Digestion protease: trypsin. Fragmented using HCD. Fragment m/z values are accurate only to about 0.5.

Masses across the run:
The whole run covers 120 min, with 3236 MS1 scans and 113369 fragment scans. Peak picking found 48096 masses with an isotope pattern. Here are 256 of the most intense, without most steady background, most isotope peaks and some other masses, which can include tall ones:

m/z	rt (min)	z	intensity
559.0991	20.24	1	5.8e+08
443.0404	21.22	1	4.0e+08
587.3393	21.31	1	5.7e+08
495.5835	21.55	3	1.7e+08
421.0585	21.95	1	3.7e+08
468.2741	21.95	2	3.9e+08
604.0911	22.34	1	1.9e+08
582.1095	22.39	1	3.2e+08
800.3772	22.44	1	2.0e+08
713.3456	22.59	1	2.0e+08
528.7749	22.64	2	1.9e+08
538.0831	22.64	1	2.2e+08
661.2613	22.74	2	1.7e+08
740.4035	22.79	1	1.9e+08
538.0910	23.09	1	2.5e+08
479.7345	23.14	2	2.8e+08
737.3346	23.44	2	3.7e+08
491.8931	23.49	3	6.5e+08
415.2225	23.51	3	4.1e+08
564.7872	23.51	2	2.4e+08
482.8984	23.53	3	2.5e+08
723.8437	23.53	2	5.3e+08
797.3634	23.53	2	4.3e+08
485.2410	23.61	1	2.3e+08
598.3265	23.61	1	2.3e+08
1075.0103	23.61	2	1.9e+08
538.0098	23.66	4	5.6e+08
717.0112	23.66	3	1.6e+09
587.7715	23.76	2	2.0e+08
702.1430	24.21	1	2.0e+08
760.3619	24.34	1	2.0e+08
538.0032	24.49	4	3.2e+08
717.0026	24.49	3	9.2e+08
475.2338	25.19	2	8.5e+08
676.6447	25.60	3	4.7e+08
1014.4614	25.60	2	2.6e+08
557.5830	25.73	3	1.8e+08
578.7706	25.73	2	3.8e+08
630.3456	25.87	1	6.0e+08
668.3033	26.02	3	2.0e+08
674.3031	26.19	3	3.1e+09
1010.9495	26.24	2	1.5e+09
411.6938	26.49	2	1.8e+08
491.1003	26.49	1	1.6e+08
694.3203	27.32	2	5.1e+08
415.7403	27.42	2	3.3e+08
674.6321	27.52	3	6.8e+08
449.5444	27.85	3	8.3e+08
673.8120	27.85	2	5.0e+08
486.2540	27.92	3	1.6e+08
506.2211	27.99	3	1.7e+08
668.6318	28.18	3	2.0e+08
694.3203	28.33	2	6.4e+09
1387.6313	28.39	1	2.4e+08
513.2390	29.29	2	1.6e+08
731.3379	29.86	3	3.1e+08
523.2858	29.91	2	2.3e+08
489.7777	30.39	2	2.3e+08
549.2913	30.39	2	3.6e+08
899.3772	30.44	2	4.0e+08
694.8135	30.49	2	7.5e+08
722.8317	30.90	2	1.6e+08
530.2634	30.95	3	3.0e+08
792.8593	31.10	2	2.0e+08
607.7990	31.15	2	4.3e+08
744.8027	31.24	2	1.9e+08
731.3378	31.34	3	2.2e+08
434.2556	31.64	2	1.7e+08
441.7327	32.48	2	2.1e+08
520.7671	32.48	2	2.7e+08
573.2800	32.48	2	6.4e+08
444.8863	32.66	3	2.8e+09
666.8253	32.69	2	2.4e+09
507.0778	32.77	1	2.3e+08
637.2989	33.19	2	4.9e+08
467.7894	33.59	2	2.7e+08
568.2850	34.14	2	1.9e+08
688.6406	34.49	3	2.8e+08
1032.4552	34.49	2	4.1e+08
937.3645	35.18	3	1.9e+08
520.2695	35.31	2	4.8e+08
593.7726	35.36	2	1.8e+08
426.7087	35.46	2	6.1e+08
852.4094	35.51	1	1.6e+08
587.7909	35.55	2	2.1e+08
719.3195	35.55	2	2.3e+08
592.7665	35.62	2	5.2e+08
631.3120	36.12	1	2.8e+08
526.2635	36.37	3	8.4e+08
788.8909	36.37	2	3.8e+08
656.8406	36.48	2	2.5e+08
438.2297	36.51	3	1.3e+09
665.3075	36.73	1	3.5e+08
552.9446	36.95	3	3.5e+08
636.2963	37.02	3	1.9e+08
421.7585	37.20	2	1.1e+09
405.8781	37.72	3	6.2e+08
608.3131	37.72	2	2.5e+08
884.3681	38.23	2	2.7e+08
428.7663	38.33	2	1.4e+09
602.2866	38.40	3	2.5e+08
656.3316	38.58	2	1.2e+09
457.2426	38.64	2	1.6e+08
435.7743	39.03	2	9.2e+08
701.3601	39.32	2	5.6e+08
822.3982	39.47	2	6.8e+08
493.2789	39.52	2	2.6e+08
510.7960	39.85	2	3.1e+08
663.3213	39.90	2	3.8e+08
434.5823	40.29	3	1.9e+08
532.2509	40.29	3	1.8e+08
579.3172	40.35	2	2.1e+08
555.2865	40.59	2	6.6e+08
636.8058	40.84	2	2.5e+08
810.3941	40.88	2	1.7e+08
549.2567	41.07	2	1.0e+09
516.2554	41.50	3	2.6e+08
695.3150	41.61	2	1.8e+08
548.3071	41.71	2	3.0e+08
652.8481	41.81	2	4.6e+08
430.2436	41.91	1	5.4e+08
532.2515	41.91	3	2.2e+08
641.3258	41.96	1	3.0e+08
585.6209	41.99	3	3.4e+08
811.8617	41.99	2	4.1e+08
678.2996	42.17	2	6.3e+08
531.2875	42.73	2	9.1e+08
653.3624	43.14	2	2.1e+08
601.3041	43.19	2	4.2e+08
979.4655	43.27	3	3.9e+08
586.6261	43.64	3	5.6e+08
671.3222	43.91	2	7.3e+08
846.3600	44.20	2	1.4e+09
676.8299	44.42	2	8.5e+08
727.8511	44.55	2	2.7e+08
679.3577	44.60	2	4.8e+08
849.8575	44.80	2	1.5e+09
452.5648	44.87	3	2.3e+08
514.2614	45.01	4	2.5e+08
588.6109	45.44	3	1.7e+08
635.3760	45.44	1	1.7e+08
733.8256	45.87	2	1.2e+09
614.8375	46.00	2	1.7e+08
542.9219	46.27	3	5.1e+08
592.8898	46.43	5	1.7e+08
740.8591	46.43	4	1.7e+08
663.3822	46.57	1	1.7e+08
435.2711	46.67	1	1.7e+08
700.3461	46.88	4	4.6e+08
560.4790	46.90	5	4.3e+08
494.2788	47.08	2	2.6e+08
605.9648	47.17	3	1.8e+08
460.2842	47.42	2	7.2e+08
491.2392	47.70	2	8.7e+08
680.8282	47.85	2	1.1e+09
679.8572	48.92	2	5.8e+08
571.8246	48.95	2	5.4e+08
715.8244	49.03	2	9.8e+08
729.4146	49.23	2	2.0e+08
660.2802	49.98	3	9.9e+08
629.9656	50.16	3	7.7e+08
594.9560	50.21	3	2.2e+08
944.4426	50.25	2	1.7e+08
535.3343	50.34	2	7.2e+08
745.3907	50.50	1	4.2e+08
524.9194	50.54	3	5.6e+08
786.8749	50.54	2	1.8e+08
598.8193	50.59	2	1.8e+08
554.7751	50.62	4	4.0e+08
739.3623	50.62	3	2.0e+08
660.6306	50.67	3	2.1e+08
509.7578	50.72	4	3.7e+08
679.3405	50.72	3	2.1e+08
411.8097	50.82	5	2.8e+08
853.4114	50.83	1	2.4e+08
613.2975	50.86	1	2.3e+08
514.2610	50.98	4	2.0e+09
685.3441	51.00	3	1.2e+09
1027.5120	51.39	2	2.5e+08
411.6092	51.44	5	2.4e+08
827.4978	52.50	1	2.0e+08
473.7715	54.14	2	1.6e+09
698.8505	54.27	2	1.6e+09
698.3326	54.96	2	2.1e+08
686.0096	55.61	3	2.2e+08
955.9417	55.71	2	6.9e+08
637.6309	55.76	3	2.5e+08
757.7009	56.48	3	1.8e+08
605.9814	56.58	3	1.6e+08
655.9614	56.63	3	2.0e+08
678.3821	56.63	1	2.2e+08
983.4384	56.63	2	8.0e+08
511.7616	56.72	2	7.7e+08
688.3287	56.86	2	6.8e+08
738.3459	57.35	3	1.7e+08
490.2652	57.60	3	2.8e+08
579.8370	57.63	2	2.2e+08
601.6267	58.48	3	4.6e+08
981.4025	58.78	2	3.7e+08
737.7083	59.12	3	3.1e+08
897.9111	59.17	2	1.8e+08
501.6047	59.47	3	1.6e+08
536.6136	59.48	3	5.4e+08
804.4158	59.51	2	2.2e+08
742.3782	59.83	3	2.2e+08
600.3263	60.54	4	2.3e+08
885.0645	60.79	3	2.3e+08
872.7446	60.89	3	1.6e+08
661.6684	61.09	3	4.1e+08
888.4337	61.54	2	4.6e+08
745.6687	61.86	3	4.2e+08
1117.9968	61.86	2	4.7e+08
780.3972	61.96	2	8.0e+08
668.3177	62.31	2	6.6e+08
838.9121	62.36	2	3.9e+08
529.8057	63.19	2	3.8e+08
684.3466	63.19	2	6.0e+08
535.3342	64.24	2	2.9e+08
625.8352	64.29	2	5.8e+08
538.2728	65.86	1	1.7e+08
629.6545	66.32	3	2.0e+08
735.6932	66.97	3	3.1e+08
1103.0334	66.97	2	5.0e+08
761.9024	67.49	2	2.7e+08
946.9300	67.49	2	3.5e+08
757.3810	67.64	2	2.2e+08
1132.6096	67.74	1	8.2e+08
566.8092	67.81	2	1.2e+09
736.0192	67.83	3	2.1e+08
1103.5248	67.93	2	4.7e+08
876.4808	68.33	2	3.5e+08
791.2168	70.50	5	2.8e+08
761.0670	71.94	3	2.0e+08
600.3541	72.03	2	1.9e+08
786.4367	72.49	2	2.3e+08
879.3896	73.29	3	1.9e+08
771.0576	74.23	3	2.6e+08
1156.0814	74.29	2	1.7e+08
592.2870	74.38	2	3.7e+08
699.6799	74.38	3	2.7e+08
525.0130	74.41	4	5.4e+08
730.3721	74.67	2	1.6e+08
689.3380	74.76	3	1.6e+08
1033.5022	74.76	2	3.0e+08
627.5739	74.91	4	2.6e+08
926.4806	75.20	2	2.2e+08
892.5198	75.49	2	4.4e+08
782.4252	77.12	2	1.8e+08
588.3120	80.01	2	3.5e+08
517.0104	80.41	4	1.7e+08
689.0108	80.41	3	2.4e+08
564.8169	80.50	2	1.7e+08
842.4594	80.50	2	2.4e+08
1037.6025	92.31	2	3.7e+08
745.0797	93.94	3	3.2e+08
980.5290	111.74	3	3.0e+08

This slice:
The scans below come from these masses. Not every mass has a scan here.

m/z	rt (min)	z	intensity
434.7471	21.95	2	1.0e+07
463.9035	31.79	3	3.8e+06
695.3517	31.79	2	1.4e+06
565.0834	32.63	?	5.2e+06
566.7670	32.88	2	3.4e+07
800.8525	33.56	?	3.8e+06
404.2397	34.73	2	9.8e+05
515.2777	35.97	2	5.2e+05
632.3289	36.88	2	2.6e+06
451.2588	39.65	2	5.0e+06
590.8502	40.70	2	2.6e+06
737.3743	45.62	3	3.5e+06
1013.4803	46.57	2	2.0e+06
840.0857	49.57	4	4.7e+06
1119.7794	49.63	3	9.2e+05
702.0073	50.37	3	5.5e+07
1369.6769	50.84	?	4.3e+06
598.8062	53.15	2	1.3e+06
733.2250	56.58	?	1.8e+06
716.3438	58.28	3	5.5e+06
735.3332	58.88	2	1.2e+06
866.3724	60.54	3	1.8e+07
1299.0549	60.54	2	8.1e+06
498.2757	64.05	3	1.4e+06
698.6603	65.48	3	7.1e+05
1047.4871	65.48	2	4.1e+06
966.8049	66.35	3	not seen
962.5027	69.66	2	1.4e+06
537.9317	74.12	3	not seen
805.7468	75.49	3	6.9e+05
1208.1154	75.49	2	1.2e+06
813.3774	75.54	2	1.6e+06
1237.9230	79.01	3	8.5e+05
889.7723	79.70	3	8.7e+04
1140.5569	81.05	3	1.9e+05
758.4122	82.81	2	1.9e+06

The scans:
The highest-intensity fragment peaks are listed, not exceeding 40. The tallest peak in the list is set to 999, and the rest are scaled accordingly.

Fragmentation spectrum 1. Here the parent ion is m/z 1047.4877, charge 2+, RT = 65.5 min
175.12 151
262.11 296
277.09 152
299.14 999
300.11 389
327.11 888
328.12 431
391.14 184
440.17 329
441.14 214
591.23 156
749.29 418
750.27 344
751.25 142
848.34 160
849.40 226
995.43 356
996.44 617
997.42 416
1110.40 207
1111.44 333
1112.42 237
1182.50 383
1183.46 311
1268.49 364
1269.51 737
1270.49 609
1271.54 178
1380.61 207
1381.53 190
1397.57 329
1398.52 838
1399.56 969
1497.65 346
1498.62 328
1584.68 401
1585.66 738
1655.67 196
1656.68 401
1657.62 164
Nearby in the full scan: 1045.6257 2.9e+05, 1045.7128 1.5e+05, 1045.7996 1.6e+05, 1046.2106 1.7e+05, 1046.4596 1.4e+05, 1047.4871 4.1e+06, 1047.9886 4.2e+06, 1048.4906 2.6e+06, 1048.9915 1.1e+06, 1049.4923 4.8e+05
Suggested sequence: YYLASVESADFVSAAEESR - 99%
Interpreted peaks:
y1	175.12
y2	262.11
a2	299.14
b2	327.11
y3	391.14
b3	440.17
y5	591.23
y7	749.29
y8	848.34
y9	995.43
y10	1110.40
y12	1268.49
y13-NH3	1380.61
y13-NH3 M+1	1381.53
y13	1397.57

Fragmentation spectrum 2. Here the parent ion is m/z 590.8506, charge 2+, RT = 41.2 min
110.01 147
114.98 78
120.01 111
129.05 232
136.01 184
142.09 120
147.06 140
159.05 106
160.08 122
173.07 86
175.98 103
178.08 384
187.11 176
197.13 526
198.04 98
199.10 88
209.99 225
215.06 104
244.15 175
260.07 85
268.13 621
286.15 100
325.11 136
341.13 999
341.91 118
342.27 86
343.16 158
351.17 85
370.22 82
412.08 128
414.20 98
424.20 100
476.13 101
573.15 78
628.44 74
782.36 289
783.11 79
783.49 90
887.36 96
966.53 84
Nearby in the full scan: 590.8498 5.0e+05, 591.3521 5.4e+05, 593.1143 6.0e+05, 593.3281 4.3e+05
Suggested sequence: ITALPGSTVPPK - 99%
Interpreted peaks:
y1-H2O	129.05
y1	147.06
a2	187.11
b2-H2O	197.13
b2	215.06
y2	244.15
b3-H2O	268.13
b3	286.15
y3	341.13
y7++	343.16
y6	628.44
y8	782.36
y10	966.53

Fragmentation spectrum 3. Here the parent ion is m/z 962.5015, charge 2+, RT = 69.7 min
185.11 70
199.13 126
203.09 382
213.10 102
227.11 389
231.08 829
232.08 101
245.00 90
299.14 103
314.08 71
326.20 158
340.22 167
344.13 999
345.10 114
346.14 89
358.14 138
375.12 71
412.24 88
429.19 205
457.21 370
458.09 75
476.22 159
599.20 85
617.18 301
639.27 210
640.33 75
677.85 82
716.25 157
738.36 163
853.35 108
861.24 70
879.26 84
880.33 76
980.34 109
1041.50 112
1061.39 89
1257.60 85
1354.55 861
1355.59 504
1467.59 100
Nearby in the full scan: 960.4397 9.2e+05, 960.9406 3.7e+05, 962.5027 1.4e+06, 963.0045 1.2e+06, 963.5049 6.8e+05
Suggested sequence: MVILLPSESTDVYTVEK - 99%
Interpreted peaks:
a2	203.09
b2-H2O	213.10
b2	231.08
b3-H2O	326.20
b3	344.13
y3-NH3	358.14
y3	375.12
a4	429.19
b4	457.21
b4 M+1	458.09
y4	476.22
y5	639.27
y5 M+1	640.33
y12++	677.85
y6	738.36
y7	853.35
y9	1041.50
y11	1257.60
y12	1354.55
y12 M+1	1355.59
y13	1467.59

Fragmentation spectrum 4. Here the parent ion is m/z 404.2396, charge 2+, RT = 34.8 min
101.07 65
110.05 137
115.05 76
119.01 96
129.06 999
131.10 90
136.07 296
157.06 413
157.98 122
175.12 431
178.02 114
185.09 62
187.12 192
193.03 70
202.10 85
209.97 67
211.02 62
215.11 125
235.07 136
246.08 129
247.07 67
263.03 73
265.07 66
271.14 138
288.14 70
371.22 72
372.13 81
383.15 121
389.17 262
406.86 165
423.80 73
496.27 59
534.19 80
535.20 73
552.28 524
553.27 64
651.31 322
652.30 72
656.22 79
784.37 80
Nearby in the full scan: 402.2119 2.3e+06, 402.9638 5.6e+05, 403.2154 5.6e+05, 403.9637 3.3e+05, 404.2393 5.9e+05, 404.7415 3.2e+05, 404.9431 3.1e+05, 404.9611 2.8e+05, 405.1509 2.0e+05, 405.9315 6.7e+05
Suggested sequence: GVVYTIR - 99%
Interpreted peaks:
a2	129.06
immonium Y	136.07
b2	157.06
y1	175.12
y2-NH3	271.14
y2	288.14
y3-H2O	371.22
y3-NH3	372.13
y3	389.17
y4-H2O	534.19
y4	552.28
y4 M+1	553.27
y5	651.31
y5 M+1	652.30

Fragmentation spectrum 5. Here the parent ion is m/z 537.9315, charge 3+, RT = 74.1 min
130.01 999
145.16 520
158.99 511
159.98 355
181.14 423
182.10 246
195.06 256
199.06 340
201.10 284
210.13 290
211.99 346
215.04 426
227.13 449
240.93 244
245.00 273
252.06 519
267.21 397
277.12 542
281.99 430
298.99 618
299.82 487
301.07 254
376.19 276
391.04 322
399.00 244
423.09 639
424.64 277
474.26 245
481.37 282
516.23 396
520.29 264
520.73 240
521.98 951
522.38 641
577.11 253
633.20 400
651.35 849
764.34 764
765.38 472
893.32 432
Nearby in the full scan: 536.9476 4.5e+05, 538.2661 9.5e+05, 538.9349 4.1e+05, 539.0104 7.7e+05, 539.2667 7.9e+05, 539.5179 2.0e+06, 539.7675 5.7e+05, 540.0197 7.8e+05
Suggested sequence: AAFENWELEVTFR - 90%
Interpreted peaks:
immonium W	158.99
b4++	210.13
y3	423.09
b7++	424.64
b8++	481.37
y4	521.98
y5	651.35
y6	764.34
y6 M+1	765.38
y7	893.32

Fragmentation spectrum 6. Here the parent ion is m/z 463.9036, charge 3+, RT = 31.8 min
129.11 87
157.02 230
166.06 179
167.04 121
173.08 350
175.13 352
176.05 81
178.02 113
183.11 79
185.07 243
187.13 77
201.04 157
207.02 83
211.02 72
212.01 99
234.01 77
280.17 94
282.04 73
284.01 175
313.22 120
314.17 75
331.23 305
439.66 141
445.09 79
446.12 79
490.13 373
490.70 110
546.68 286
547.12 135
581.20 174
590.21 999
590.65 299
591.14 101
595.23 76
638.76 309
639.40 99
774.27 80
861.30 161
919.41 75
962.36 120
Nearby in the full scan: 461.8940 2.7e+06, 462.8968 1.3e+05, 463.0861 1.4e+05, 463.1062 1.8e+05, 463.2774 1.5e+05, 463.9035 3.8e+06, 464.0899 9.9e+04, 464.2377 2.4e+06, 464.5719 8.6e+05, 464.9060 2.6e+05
Suggested sequence: LPSLTSSEEDRR - 99%
Interpreted peaks:
y1-H2O	157.02
y2++	166.06
y1	175.13
a2	183.11
b2	211.02
b3-H2O	280.17
y2-H2O	313.22
y2	331.23
y7++	439.66
y3	446.12
y8++	490.13
y9++	546.68
y10++	590.21
y11++	638.76

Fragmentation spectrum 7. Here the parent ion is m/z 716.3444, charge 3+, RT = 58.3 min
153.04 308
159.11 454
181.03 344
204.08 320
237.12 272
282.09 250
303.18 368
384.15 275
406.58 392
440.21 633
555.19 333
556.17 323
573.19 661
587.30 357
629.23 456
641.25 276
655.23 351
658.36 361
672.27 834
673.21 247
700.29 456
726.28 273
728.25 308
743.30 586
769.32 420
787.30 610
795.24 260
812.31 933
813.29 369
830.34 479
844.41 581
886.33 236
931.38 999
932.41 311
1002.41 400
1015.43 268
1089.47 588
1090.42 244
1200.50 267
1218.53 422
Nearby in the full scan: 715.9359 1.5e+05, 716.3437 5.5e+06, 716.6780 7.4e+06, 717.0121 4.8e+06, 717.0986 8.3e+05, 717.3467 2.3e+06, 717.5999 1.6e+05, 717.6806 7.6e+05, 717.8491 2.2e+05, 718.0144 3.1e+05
Suggested sequence: [+43.0058]-HTFSGVASVESASGEAFHVGK - 80%
Interpreted peaks:
a1	153.04
b1	181.03
y2	204.08
b2	282.09
y3	303.18
y4	440.21
b5-H2O	555.19
b5 or b11++	573.19
y5	587.30
y6-NH3	641.25
y6	658.36
b6	672.27
b6 M+1	673.21
b7-NH3	726.28
b7	743.30
y7	787.30
b8-H2O	812.31
b8-H2O M+1	813.29
b8	830.34
y8	844.41
y9	931.38
y9 M+1	932.41
y10	1002.41
y11	1089.47
y11 M+1	1090.42
y12-H2O	1200.50
y12	1218.53

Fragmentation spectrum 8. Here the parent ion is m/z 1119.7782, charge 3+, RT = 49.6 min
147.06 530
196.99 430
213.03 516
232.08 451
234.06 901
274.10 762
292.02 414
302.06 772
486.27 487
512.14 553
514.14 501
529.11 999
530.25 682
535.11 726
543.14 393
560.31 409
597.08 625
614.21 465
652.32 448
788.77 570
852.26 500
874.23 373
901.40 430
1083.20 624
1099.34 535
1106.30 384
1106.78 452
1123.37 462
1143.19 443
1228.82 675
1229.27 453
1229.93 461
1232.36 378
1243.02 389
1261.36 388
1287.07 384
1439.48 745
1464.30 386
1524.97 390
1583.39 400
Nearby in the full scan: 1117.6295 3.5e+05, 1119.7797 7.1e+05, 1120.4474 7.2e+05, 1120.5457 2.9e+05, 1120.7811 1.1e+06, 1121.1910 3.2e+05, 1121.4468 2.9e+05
Suggested sequence: KVDADLVC[+57.0215]PDFC[+57.0215]C[+57.0215]GHC[+57.0215]YNQYC[+57.0215]C[+57.0215]SDVSK - 90%
Interpreted peaks:
y1	147.06
y2	234.06
b5	529.11
y5	535.11
b8	901.40
b18++	1106.78
y17++	1123.37
y19++	1228.82
y12	1583.39

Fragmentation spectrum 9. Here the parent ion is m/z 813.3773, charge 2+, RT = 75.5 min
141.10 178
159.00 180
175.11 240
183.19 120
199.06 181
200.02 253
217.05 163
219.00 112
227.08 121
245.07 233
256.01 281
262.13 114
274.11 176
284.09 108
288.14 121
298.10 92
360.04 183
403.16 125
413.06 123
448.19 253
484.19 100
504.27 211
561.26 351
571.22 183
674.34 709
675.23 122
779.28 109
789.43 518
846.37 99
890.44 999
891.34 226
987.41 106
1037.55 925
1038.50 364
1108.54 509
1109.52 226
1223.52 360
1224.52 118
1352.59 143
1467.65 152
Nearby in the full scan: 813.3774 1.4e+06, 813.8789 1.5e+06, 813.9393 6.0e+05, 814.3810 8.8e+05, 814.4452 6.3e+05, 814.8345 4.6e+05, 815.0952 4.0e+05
Suggested sequence: GTDEDAFTDILC[+57.0215]LR - 99%
Interpreted peaks:
b2-H2O	141.10
b2	159.00
y1	175.11
b3-H2O	256.01
b3	274.11
y2	288.14
b4	403.16
y3	448.19
y4	561.26
b6-H2O	571.22
y5	674.34
y5 M+1	675.23
y6	789.43
y7	890.44
y7 M+1	891.34
y8	1037.55
y8 M+1	1038.50
y9	1108.54
y9 M+1	1109.52
y10	1223.52
y10 M+1	1224.52
y11	1352.59
y12	1467.65

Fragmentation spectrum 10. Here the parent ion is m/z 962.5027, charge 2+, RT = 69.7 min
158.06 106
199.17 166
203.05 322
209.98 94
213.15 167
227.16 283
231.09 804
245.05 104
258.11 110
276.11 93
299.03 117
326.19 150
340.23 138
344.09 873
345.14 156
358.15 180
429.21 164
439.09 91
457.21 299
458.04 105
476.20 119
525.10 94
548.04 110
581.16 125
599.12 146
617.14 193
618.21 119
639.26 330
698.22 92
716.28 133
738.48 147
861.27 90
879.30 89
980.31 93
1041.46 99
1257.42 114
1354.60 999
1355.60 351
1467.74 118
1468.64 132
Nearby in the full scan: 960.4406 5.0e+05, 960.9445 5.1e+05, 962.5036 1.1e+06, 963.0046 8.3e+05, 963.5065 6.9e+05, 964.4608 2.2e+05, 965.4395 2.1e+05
Same precursor as scan 3 and at about the same time. The peaks in common include that scan's b4, y4, y5, y6, y9, y11, y12 and y13.
Suggested sequence: MVILLPSESTDVYTVEK - 99%
Interpreted peaks:
a2	203.05
b2-H2O	213.15
b2	231.09
y2-H2O	258.11
y2	276.11
b3-H2O	326.19
b3	344.09
y3-NH3	358.15
a4	429.21
b4-H2O	439.09
b4	457.21
b4 M+1	458.04
y4	476.20
y5	639.26
y6	738.48
y9	1041.46
y11	1257.42
y12	1354.60
y12 M+1	1355.60
y13	1467.74
y13 M+1	1468.64

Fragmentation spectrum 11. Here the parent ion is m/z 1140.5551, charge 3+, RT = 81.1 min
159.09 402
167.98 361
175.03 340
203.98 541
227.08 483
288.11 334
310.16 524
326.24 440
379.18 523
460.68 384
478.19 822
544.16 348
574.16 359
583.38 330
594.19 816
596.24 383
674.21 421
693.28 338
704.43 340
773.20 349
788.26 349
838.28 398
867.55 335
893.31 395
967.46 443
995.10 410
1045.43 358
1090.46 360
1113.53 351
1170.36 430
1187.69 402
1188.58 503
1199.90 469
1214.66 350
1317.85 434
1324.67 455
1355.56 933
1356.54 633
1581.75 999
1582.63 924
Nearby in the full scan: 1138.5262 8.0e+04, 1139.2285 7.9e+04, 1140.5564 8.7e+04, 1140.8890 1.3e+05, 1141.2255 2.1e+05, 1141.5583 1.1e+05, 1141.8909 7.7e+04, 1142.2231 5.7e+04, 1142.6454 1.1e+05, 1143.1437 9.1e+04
Suggested sequence: [-17.0265]-QVVSVVQDEDAGLPFEAAPEPAPSSPDSVTELR - 90%
Interpreted peaks:
y1	175.03
y2	288.11
b3	310.16
b4-H2O	379.18
y6	704.43
b8	838.28
b9	967.46
y10	1090.46
y11	1187.69
y13	1355.56
y13 M+1	1356.54
y15	1581.75
y15 M+1	1582.63

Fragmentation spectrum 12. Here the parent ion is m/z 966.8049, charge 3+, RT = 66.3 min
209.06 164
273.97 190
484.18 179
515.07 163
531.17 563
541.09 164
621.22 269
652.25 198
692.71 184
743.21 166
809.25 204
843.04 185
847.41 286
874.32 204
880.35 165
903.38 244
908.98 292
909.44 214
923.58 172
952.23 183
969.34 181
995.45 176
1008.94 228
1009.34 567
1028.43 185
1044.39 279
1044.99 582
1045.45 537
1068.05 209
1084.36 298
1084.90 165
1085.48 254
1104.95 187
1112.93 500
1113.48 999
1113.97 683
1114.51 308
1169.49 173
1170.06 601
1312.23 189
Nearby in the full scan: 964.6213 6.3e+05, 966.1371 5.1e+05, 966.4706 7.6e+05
Suggested sequence: GDEGSLLHATAC[+57.0215]SLEDRPLLTEPC[+57.0215]VR isolated at M+2 - 90%
Interpreted peaks:
a3 or y2	273.97
y4	531.17
b6-H2O	541.09
y10++	621.22
y6-H2O	743.21
b8	809.25
y14++	843.04
y7	874.32
b9	880.35
y24+++	908.98
y8-H2O	969.34
y17++	1009.34
y18++	1044.99
y9	1084.36
y19++	1113.48
y20++	1170.06
b24++	1312.23

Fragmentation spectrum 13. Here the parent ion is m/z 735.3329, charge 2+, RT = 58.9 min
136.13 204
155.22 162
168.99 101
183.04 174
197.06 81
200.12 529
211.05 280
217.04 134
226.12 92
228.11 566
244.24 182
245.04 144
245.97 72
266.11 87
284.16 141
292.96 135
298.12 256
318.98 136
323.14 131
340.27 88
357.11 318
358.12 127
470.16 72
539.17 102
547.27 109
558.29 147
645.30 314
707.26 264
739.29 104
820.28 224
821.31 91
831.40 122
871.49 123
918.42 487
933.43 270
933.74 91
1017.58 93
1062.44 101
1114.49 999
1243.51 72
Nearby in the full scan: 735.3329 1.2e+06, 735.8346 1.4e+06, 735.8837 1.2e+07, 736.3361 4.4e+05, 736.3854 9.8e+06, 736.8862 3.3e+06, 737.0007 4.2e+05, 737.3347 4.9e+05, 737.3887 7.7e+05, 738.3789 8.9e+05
Suggested sequence: DEYELLC[+57.0215]LDGSR - 99%
Interpreted peaks:
immonium Y	136.13
a2	217.04
y3	318.98
y5	547.27
y6	707.26
y7	820.28
y7 M+1	821.31
y8	933.43
y9	1062.44

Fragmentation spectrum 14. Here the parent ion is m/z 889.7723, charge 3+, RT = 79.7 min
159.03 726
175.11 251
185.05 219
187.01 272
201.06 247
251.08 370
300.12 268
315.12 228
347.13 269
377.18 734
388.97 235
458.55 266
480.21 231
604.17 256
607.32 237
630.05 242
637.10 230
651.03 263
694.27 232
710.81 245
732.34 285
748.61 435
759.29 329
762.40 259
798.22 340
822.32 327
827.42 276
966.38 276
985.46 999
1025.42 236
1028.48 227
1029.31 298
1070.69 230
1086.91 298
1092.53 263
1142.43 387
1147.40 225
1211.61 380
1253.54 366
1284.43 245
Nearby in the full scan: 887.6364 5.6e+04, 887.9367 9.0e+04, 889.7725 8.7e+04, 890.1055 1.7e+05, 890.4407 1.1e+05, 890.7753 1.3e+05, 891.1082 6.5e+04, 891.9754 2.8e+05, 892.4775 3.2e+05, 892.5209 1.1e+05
Suggested sequence: HLAWVASGYIIWQNSTENTWYK - 90%
Interpreted peaks:
immonium W	159.03
b2	251.08
a4	480.21
b5	607.32
y5-NH3	694.27
b8	822.32
b9	985.46
y8	1028.48
b19++	1086.91
y9	1142.43
b11	1211.61

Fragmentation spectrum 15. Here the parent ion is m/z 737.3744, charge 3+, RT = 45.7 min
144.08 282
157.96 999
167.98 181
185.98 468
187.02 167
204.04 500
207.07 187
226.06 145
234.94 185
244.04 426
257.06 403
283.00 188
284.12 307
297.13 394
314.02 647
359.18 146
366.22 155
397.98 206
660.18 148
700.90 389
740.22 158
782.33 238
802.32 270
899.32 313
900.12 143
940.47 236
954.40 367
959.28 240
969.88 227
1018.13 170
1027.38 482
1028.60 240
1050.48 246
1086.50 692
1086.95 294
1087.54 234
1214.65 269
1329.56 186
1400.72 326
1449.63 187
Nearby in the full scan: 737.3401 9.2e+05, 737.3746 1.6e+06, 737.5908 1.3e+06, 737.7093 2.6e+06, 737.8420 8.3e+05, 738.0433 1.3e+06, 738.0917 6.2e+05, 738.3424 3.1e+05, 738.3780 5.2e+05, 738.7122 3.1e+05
Suggested sequence: [+43.0058]-NVGVSFYADKPEVTQEQKK - 85%
Interpreted peaks:
b1	157.96
b4++	207.07
b2	257.06
b3-NH3	297.13
b3	314.02
y5	660.18
y12++	700.90
y13++ or a7	782.33
y15++	899.32
y16-NH3++ or y16-H2O++	940.47
y18-H2O++	1018.13
y18++	1027.38
y9	1086.50
y10	1214.65
y11	1329.56
y12	1400.72
b13	1449.63

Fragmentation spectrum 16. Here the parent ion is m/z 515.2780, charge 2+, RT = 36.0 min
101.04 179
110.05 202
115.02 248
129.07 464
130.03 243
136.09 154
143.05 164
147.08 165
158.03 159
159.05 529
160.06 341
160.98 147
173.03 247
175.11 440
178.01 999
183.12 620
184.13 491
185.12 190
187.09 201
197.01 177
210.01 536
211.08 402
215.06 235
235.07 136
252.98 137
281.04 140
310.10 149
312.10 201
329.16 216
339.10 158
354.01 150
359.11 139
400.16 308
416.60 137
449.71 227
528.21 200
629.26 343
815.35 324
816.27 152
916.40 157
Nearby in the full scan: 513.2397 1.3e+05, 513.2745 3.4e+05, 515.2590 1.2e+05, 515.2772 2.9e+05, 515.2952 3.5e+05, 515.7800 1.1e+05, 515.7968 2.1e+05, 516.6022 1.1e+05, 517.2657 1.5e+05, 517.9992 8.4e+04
Suggested sequence: ITWTQAPGR - 99%
Interpreted peaks:
y1-NH3	158.03
immonium W	159.05
y1	175.11
a2	187.09
b2-H2O	197.01
b2	215.06
y3-NH3	312.10
y3	329.16
y4	400.16
y8-H2O++	449.71
y5	528.21
y6	629.26
y7	815.35
y7 M+1	816.27
y8	916.40

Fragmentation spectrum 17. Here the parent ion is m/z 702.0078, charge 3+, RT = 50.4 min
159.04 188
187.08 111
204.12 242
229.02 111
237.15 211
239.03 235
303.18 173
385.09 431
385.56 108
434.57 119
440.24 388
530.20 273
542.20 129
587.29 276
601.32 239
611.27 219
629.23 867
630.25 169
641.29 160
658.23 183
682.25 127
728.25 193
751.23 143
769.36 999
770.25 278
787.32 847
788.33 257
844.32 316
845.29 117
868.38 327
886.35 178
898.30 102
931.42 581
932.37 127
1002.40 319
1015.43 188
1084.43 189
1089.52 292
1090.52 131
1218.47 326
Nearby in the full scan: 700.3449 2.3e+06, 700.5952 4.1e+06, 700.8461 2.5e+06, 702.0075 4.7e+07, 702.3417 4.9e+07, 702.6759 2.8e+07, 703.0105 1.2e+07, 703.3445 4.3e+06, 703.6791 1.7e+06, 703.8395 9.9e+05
Suggested sequence: HTFSGVASVESASGEAFHVGK - 99%
Interpreted peaks:
y2-NH3	187.08
y2	204.12
b4++	237.15
b2	239.03
y3	303.18
y4	440.24
b5	530.20
y5	587.29
b6-H2O	611.27
b6	629.23
b6 M+1	630.25
y6-NH3	641.29
y6	658.23
b7-H2O	682.25
y7-H2O or b8-H2O	769.36
y7 or b8	787.32
y8	844.32
y8 M+1	845.29
b9-H2O	868.38
b9	886.35
y9	931.42
y9 M+1	932.37
y10	1002.40
b10	1015.43
b11-H2O	1084.43
y11	1089.52
y11 M+1	1090.52
y12	1218.47

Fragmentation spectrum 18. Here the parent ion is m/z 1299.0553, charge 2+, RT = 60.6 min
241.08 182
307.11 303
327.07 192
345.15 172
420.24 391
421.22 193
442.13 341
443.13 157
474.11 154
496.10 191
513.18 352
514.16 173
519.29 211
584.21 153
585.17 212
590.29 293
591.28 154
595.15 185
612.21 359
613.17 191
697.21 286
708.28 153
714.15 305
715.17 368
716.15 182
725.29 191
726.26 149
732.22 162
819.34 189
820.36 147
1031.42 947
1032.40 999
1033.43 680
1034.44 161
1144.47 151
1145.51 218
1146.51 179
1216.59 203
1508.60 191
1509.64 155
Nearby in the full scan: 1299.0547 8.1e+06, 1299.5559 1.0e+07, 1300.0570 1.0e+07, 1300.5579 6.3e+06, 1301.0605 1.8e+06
Suggested sequence: EEEDNDVC[+57.0215]VYEALPDNDAVLC[+57.0215]K - 90%
Interpreted peaks:
b2-H2O	241.08
y2	307.11
y3	420.24
y4	519.29
y5	590.29
b6-H2O	714.15
b6-NH3	715.17
b6-NH3 M+1	716.15
b6	732.22
y7	819.34
y9	1031.42
y10	1144.47

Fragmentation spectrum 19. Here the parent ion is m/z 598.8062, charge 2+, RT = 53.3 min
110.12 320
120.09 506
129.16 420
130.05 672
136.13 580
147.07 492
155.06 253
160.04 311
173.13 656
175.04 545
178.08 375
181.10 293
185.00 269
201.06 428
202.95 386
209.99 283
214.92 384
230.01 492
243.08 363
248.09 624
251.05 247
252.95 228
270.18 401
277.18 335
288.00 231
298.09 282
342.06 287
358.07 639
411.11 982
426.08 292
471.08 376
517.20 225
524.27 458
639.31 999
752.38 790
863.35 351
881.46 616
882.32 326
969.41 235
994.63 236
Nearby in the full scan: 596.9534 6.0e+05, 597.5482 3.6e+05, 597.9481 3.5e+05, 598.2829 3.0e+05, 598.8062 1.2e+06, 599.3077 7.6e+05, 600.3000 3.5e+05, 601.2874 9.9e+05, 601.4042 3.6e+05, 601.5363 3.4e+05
Suggested sequence: DSLEIDIYTK - 99%
Interpreted peaks:
y1-H2O	129.16
immonium Y	136.13
y1	147.07
a2	175.04
b2-H2O	185.00
b2	202.95
y2	248.09
a3	288.00
b3-H2O	298.09
y3	411.11
y4	524.27
y5	639.31
y6	752.38
y7	881.46
y7 M+1	882.32
y8	994.63

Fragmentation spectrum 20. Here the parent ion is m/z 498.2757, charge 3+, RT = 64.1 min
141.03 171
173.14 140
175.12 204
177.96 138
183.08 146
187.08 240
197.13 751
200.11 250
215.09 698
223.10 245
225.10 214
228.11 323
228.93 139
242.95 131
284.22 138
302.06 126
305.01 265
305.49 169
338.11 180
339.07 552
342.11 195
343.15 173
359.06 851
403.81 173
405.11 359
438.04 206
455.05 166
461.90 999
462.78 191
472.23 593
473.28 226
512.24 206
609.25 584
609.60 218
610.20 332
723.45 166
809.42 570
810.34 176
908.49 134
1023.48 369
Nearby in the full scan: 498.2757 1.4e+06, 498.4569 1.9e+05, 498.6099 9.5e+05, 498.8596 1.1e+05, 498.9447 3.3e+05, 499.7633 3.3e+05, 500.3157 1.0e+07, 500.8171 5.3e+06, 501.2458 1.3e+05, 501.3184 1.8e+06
Suggested sequence: ELNLDVSIHLPSR - 99%
Interpreted peaks:
y1	175.12
a2	215.09
b2-H2O	225.10
b2	242.95
b3-H2O	339.07
y3-NH3 or y9+++	342.11
y3	359.06
y7++	405.11
y8++	455.05
y4	472.23
y4 M+1	473.28
y9++	512.24
y5	609.25
y7	809.42
y7 M+1	810.34
y8	908.49
y9	1023.48

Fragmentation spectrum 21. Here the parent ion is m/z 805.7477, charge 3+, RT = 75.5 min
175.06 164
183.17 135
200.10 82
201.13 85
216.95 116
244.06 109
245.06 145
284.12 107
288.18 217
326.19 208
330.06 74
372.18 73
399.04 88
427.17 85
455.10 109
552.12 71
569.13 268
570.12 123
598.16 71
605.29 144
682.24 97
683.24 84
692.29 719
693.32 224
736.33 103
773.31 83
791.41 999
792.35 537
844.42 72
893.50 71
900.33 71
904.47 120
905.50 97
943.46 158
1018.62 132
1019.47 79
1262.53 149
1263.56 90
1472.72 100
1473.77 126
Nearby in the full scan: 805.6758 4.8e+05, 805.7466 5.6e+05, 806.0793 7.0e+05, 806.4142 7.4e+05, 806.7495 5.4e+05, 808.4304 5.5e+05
Suggested sequence: GAASLSEIDVPLDENIVSSTEIR - 99%
Interpreted peaks:
y1	175.06
b3	200.10
b6++	244.06
y2	288.18
a5	372.18
b7-H2O	598.16
y5	605.29
y6	692.29
y6 M+1	693.32
y7-H2O	773.31
y7	791.41
y7 M+1	792.35
b9	844.42
y16++	900.33
y8	904.47
b10	943.46
y9	1018.62
y9 M+1	1019.47
y11	1262.53
y11 M+1	1263.56
y13	1472.72

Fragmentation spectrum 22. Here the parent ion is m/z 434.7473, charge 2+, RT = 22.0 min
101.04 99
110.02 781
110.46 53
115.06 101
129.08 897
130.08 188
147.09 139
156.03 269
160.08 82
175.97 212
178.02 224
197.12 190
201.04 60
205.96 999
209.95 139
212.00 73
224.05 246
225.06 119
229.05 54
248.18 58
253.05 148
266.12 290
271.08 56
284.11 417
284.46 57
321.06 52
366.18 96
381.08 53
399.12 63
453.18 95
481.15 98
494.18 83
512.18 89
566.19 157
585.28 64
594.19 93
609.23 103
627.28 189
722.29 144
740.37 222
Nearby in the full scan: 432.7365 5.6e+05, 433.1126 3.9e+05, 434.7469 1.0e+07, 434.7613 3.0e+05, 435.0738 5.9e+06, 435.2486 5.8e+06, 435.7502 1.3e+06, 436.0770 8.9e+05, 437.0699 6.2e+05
Suggested sequence: KLDLDHK - 99%
Interpreted peaks:
a1	101.04
immonium H	110.02
y1-H2O	129.08
y1	147.09
y2-H2O	266.12
y2	284.11
y3-H2O	381.08
y3	399.12
b4-NH3	453.18
y4	512.18
b5	585.28
y5-H2O	609.23
y5	627.28
b6	722.29
y6	740.37

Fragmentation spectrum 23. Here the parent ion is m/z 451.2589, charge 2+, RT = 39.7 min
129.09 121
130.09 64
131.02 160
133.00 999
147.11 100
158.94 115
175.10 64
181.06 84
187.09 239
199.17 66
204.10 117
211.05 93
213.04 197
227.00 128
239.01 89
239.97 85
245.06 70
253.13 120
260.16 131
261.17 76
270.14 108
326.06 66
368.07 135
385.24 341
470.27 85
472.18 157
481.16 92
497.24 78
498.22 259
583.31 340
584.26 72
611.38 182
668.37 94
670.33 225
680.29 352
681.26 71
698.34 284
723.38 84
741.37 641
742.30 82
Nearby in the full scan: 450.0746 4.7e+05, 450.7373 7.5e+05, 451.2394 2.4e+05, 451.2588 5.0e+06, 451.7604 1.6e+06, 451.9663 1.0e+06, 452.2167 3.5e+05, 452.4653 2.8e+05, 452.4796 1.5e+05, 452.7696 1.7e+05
Suggested sequence: IRDLLSAN - 99%
Interpreted peaks:
y1	133.00
y2-NH3	187.09
y2	204.10
b2-NH3	253.13
b2	270.14
b3-NH3	368.07
b3	385.24
a4	470.27
b4-NH3	481.16
b4	498.22
a5	583.31
b5	611.38
b6-H2O	680.29
b6	698.34
a7	741.37

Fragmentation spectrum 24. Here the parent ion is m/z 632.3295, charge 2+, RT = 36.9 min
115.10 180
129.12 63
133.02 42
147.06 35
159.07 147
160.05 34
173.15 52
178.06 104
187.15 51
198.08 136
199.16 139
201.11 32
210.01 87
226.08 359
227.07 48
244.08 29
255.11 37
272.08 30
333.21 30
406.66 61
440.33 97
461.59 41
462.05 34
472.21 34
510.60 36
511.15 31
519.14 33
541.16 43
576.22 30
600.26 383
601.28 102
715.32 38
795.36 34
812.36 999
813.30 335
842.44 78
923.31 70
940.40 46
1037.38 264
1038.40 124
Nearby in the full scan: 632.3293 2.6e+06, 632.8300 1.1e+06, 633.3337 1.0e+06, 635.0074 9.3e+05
Suggested sequence: LLPQPDC[+57.0215]PAPR - 99%
Interpreted peaks:
a2	199.16
y2-NH3	255.11
y2	272.08
y7++	406.66
y4	440.33
y9++	519.14
y5	600.26
y5 M+1	601.28
y6	715.32
y7-NH3	795.36
y7	812.36
y7 M+1	813.30
y8-NH3	923.31
y8	940.40
y9	1037.38
y9 M+1	1038.40

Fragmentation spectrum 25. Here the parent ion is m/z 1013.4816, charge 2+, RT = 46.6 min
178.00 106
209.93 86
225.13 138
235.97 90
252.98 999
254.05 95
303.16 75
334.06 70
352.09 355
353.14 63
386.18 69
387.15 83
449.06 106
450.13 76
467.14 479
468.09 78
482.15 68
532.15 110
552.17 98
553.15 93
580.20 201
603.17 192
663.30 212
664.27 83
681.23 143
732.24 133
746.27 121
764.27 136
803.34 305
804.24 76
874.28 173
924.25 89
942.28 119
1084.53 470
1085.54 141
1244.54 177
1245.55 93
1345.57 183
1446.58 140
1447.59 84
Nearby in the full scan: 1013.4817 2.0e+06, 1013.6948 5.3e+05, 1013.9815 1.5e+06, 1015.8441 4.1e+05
Suggested sequence: DHVDLTTC[+57.0215]PLAAEAQQEK - 99%
Interpreted peaks:
a2	225.13
b2-NH3	235.97
b2	252.98
b3-H2O	334.06
b3	352.09
b3 M+1	353.14
y3-H2O	386.18
y3-NH3	387.15
b4-H2O	449.06
b4	467.14
b4 M+1	468.09
y4	532.15
a5	552.17
b5	580.20
y5	603.17
b6-H2O	663.30
b6-H2O M+1	664.27
b6	681.23
y6	732.24
b7-H2O	764.27
y7	803.34
y7 M+1	804.24
y8	874.28
b8-H2O	924.25
b8	942.28
y10	1084.53
y10 M+1	1085.54
y11	1244.54
y11 M+1	1245.55
y12	1345.57
y13	1446.58
y13 M+1	1447.59

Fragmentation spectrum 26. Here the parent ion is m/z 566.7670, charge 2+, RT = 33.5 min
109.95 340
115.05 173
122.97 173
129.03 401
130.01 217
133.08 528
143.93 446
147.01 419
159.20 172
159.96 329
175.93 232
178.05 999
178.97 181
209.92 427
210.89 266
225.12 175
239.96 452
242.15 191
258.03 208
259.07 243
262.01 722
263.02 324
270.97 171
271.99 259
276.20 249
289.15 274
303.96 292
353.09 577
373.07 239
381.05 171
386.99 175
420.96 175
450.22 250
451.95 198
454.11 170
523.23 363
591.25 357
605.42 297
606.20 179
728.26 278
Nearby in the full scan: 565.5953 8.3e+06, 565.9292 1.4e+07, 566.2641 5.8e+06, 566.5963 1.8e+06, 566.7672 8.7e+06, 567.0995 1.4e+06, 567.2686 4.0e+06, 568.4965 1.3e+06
Suggested sequence: QEFHSLEDK - 98%
Interpreted peaks:
immonium H	109.95
y1-H2O	129.03
y1	147.01
b2-H2O	239.96
b2	258.03
y2	262.01
y3-H2O	373.07
b3-H2O	386.99
y5	591.25
y6	728.26

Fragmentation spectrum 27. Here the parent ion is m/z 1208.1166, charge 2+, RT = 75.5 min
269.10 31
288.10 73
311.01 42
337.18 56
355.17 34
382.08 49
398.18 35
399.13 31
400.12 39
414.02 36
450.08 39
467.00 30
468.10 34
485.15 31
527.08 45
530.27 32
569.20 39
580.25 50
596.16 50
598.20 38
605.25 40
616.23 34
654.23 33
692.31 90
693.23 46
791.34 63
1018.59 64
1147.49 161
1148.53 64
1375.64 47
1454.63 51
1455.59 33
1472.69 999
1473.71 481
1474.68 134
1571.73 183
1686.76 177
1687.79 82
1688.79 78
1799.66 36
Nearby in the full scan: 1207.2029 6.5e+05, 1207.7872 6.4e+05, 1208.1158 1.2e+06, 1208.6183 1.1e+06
Same neutral mass as scan 21, at another charge and at about the same time. Recurring here: that scan's y2, y5, y6, y7, y9 and y13.
Suggested sequence: GAASLSEIDVPLDENIVSSTEIR - 99%
Interpreted peaks:
b4-H2O	269.10
y2	288.10
b5-H2O	382.08
b7-H2O	598.20
y5	605.25
b7	616.23
y6	692.31
y6 M+1	693.23
y7	791.34
y9	1018.59
y10	1147.49
y10 M+1	1148.53
y12	1375.64
y13-H2O	1454.63
y13	1472.69
y13 M+1	1473.71
y14	1571.73
y15	1686.76
y15 M+1	1687.79

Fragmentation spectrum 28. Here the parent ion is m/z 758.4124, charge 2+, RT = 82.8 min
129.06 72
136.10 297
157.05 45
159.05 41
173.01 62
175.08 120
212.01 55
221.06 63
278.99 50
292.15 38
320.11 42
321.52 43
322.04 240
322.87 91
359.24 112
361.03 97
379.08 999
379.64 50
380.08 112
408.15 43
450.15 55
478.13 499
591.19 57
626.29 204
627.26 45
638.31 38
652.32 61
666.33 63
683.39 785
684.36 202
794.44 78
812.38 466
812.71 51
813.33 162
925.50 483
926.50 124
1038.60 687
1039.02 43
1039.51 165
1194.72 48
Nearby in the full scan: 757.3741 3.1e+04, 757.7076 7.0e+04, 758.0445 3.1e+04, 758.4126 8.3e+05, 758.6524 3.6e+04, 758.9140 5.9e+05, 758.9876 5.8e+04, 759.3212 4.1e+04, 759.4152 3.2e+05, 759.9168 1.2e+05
Suggested sequence: [+43.0058]-DYGVLLEGPGLALR - 85%
Interpreted peaks:
immonium Y	136.10
y1-H2O	157.05
b1	159.05
y1	175.08
b2	322.04
y3	359.24
b3-H2O	361.03
b3	379.08
a4	450.15
b4	478.13
b5	591.19
y6	626.29
y6 M+1	627.26
y7-NH3	666.33
y7	683.39
y7 M+1	684.36
y8-H2O	794.44
y8	812.38
y9	925.50
y9 M+1	926.50
y10	1038.60
y12	1194.72

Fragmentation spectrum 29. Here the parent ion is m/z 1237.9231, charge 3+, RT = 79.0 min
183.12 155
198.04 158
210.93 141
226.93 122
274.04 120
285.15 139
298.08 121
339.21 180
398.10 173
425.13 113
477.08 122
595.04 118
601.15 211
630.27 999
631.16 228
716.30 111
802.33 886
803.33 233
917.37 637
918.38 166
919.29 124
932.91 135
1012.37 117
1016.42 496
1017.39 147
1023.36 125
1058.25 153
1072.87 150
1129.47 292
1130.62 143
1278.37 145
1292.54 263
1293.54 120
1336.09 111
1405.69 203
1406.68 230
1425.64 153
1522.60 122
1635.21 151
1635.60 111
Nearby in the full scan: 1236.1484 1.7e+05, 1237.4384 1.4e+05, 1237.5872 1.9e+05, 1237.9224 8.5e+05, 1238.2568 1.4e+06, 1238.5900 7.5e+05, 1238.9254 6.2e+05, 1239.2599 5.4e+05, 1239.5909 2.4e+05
Suggested sequence: GTGLNPLQFDNPAELHVDDTGDIYIVDGDGGLNNR - 90%
Interpreted peaks:
b3-H2O	198.04
b5-H2O	425.13
y6	630.27
y6 M+1	631.16
y8	802.33
y8 M+1	803.33
y9	917.37
y9 M+1	918.38
y10	1016.42
y29+++	1058.25
y20++	1072.87
y24++	1278.37
y12	1292.54
y12 M+1	1293.54
y13	1405.69
y30++	1635.21

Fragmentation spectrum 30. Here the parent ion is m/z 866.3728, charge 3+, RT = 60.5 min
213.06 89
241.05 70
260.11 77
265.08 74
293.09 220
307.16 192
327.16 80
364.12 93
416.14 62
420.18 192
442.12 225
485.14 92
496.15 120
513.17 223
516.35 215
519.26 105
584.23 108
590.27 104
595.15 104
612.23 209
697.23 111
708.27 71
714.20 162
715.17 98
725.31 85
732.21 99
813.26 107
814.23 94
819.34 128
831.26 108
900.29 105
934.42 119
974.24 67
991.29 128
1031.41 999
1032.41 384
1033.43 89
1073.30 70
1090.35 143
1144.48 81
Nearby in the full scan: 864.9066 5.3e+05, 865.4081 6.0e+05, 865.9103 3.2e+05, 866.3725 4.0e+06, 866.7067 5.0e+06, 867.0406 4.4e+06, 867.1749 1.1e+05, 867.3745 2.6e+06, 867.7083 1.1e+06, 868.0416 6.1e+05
Same neutral mass as scan 18, in a different charge state and at about the same time. Recurring here: scan 18's b6, y2, y3, y4, y5, y7, y9 and y10.
Suggested sequence: EEEDNDVC[+57.0215]VYEALPDNDAVLC[+57.0215]K - 99%
Interpreted peaks:
b2-H2O	241.05
y4++	260.11
y2	307.16
b7++	416.14
y3	420.18
b4-H2O	485.14
b8++	496.15
y9++	516.35
y4	519.26
y5	590.27
b6-H2O	714.20
b6	732.21
b7-H2O	813.26
y7	819.34
b7	831.26
y8	934.42
b8-NH3	974.24
b8	991.29
y9	1031.41
y9 M+1	1032.41
b9-NH3	1073.30
b9	1090.35
y10	1144.48

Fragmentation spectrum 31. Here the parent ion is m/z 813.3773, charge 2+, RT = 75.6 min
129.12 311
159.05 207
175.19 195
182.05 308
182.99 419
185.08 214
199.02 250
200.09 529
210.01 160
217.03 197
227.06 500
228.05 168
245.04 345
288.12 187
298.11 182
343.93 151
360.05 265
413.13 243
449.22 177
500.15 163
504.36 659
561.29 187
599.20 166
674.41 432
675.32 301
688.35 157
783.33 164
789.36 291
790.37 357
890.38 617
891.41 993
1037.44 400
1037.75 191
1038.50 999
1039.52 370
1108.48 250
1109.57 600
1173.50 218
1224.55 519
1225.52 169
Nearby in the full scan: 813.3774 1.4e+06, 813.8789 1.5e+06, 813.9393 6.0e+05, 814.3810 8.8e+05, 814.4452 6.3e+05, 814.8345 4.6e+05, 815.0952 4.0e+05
The same precursor as scan 9 and at about the same time. Shared peaks include that scan's y1, y2, y4, y5, y6, y7, y8 and y9.
Suggested sequence: GTDEDAFTDILC[+57.0215]LR - 99%
Interpreted peaks:
b2	159.05
y1	175.19
y2	288.12
b5-H2O	500.15
y4	561.29
y5	674.41
y6	789.36
y7	890.38
y8	1037.44
y9	1108.48

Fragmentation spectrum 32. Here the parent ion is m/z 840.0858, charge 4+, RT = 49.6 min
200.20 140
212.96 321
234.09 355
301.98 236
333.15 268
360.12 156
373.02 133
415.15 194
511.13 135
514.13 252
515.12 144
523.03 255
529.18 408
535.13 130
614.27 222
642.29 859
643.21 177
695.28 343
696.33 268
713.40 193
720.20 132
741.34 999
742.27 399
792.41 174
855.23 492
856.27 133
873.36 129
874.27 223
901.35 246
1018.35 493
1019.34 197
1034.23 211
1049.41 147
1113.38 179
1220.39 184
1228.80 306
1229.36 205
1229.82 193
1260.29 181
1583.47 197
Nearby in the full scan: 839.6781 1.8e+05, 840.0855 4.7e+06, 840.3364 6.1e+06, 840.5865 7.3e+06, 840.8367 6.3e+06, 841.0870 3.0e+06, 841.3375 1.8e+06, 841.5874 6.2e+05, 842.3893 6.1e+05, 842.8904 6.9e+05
The same neutral mass as scan 8, at another charge and at about the same time. Recurring here: that scan's b5, b8, y2, y5, y12 and y19++.
Suggested sequence: KVDADLVC[+57.0215]PDFC[+57.0215]C[+57.0215]GHC[+57.0215]YNQYC[+57.0215]C[+57.0215]SDVSK - 99%
Interpreted peaks:
a2	200.20
y2	234.09
y3	333.15
b5-H2O	511.13
b5	529.18
y5	535.13
a6	614.27
b6	642.29
b6 M+1	643.21
y6	695.28
a7	713.40
b7	741.34
b7 M+1	742.27
y12++	792.41
y7	855.23
y7 M+1	856.27
a8 or y20+++	873.36
b8	901.35
y8	1018.35
y8 M+1	1019.34
y16++ or b17++	1049.41
b10	1113.38
y19-NH3++ or y19-H2O++	1220.39
y19++	1228.80
y10	1260.29
y12	1583.47

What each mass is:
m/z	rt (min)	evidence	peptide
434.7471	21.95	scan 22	KLDLDHK
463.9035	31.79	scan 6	LPSLTSSEEDRR
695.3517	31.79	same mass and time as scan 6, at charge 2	LPSLTSSEEDRR
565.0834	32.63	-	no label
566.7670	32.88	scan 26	QEFHSLEDK
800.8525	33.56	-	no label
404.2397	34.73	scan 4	GVVYTIR
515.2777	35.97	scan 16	ITWTQAPGR
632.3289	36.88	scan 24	LLPQPDC[+57.0215]PAPR
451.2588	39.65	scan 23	IRDLLSAN
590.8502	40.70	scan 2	ITALPGSTVPPK
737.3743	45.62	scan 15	[+43.0058]-NVGVSFYADKPEVTQEQKK
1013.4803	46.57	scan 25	DHVDLTTC[+57.0215]PLAAEAQQEK
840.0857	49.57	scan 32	KVDADLVC[+57.0215]PDFC[+57.0215]C[+57.0215]GHC[+57.0215]YNQYC[+57.0215]C[+57.0215]SDVSK
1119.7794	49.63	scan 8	KVDADLVC[+57.0215]PDFC[+57.0215]C[+57.0215]GHC[+57.0215]YNQYC[+57.0215]C[+57.0215]SDVSK
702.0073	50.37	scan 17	HTFSGVASVESASGEAFHVGK
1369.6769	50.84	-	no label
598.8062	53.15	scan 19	DSLEIDIYTK
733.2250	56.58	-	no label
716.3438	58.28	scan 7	[+43.0058]-HTFSGVASVESASGEAFHVGK (uncertain)
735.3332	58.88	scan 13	DEYELLC[+57.0215]LDGSR
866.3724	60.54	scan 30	EEEDNDVC[+57.0215]VYEALPDNDAVLC[+57.0215]K
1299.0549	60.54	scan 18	EEEDNDVC[+57.0215]VYEALPDNDAVLC[+57.0215]K
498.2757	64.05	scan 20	ELNLDVSIHLPSR
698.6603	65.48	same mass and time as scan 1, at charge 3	YYLASVESADFVSAAEESR
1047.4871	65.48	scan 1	YYLASVESADFVSAAEESR
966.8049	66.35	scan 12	GDEGSLLHATAC[+57.0215]SLEDRPLLTEPC[+57.0215]VR isolated at M+2
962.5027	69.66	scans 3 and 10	MVILLPSESTDVYTVEK
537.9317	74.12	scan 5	AAFENWELEVTFR
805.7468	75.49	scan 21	GAASLSEIDVPLDENIVSSTEIR
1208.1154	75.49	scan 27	GAASLSEIDVPLDENIVSSTEIR
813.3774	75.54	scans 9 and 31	GTDEDAFTDILC[+57.0215]LR
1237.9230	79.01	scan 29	GTGLNPLQFDNPAELHVDDTGDIYIVDGDGGLNNR
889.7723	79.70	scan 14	HLAWVASGYIIWQNSTENTWYK
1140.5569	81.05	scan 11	[-17.0265]-QVVSVVQDEDAGLPFEAAPEPAPSSPDSVTELR
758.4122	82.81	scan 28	[+43.0058]-DYGVLLEGPGLALR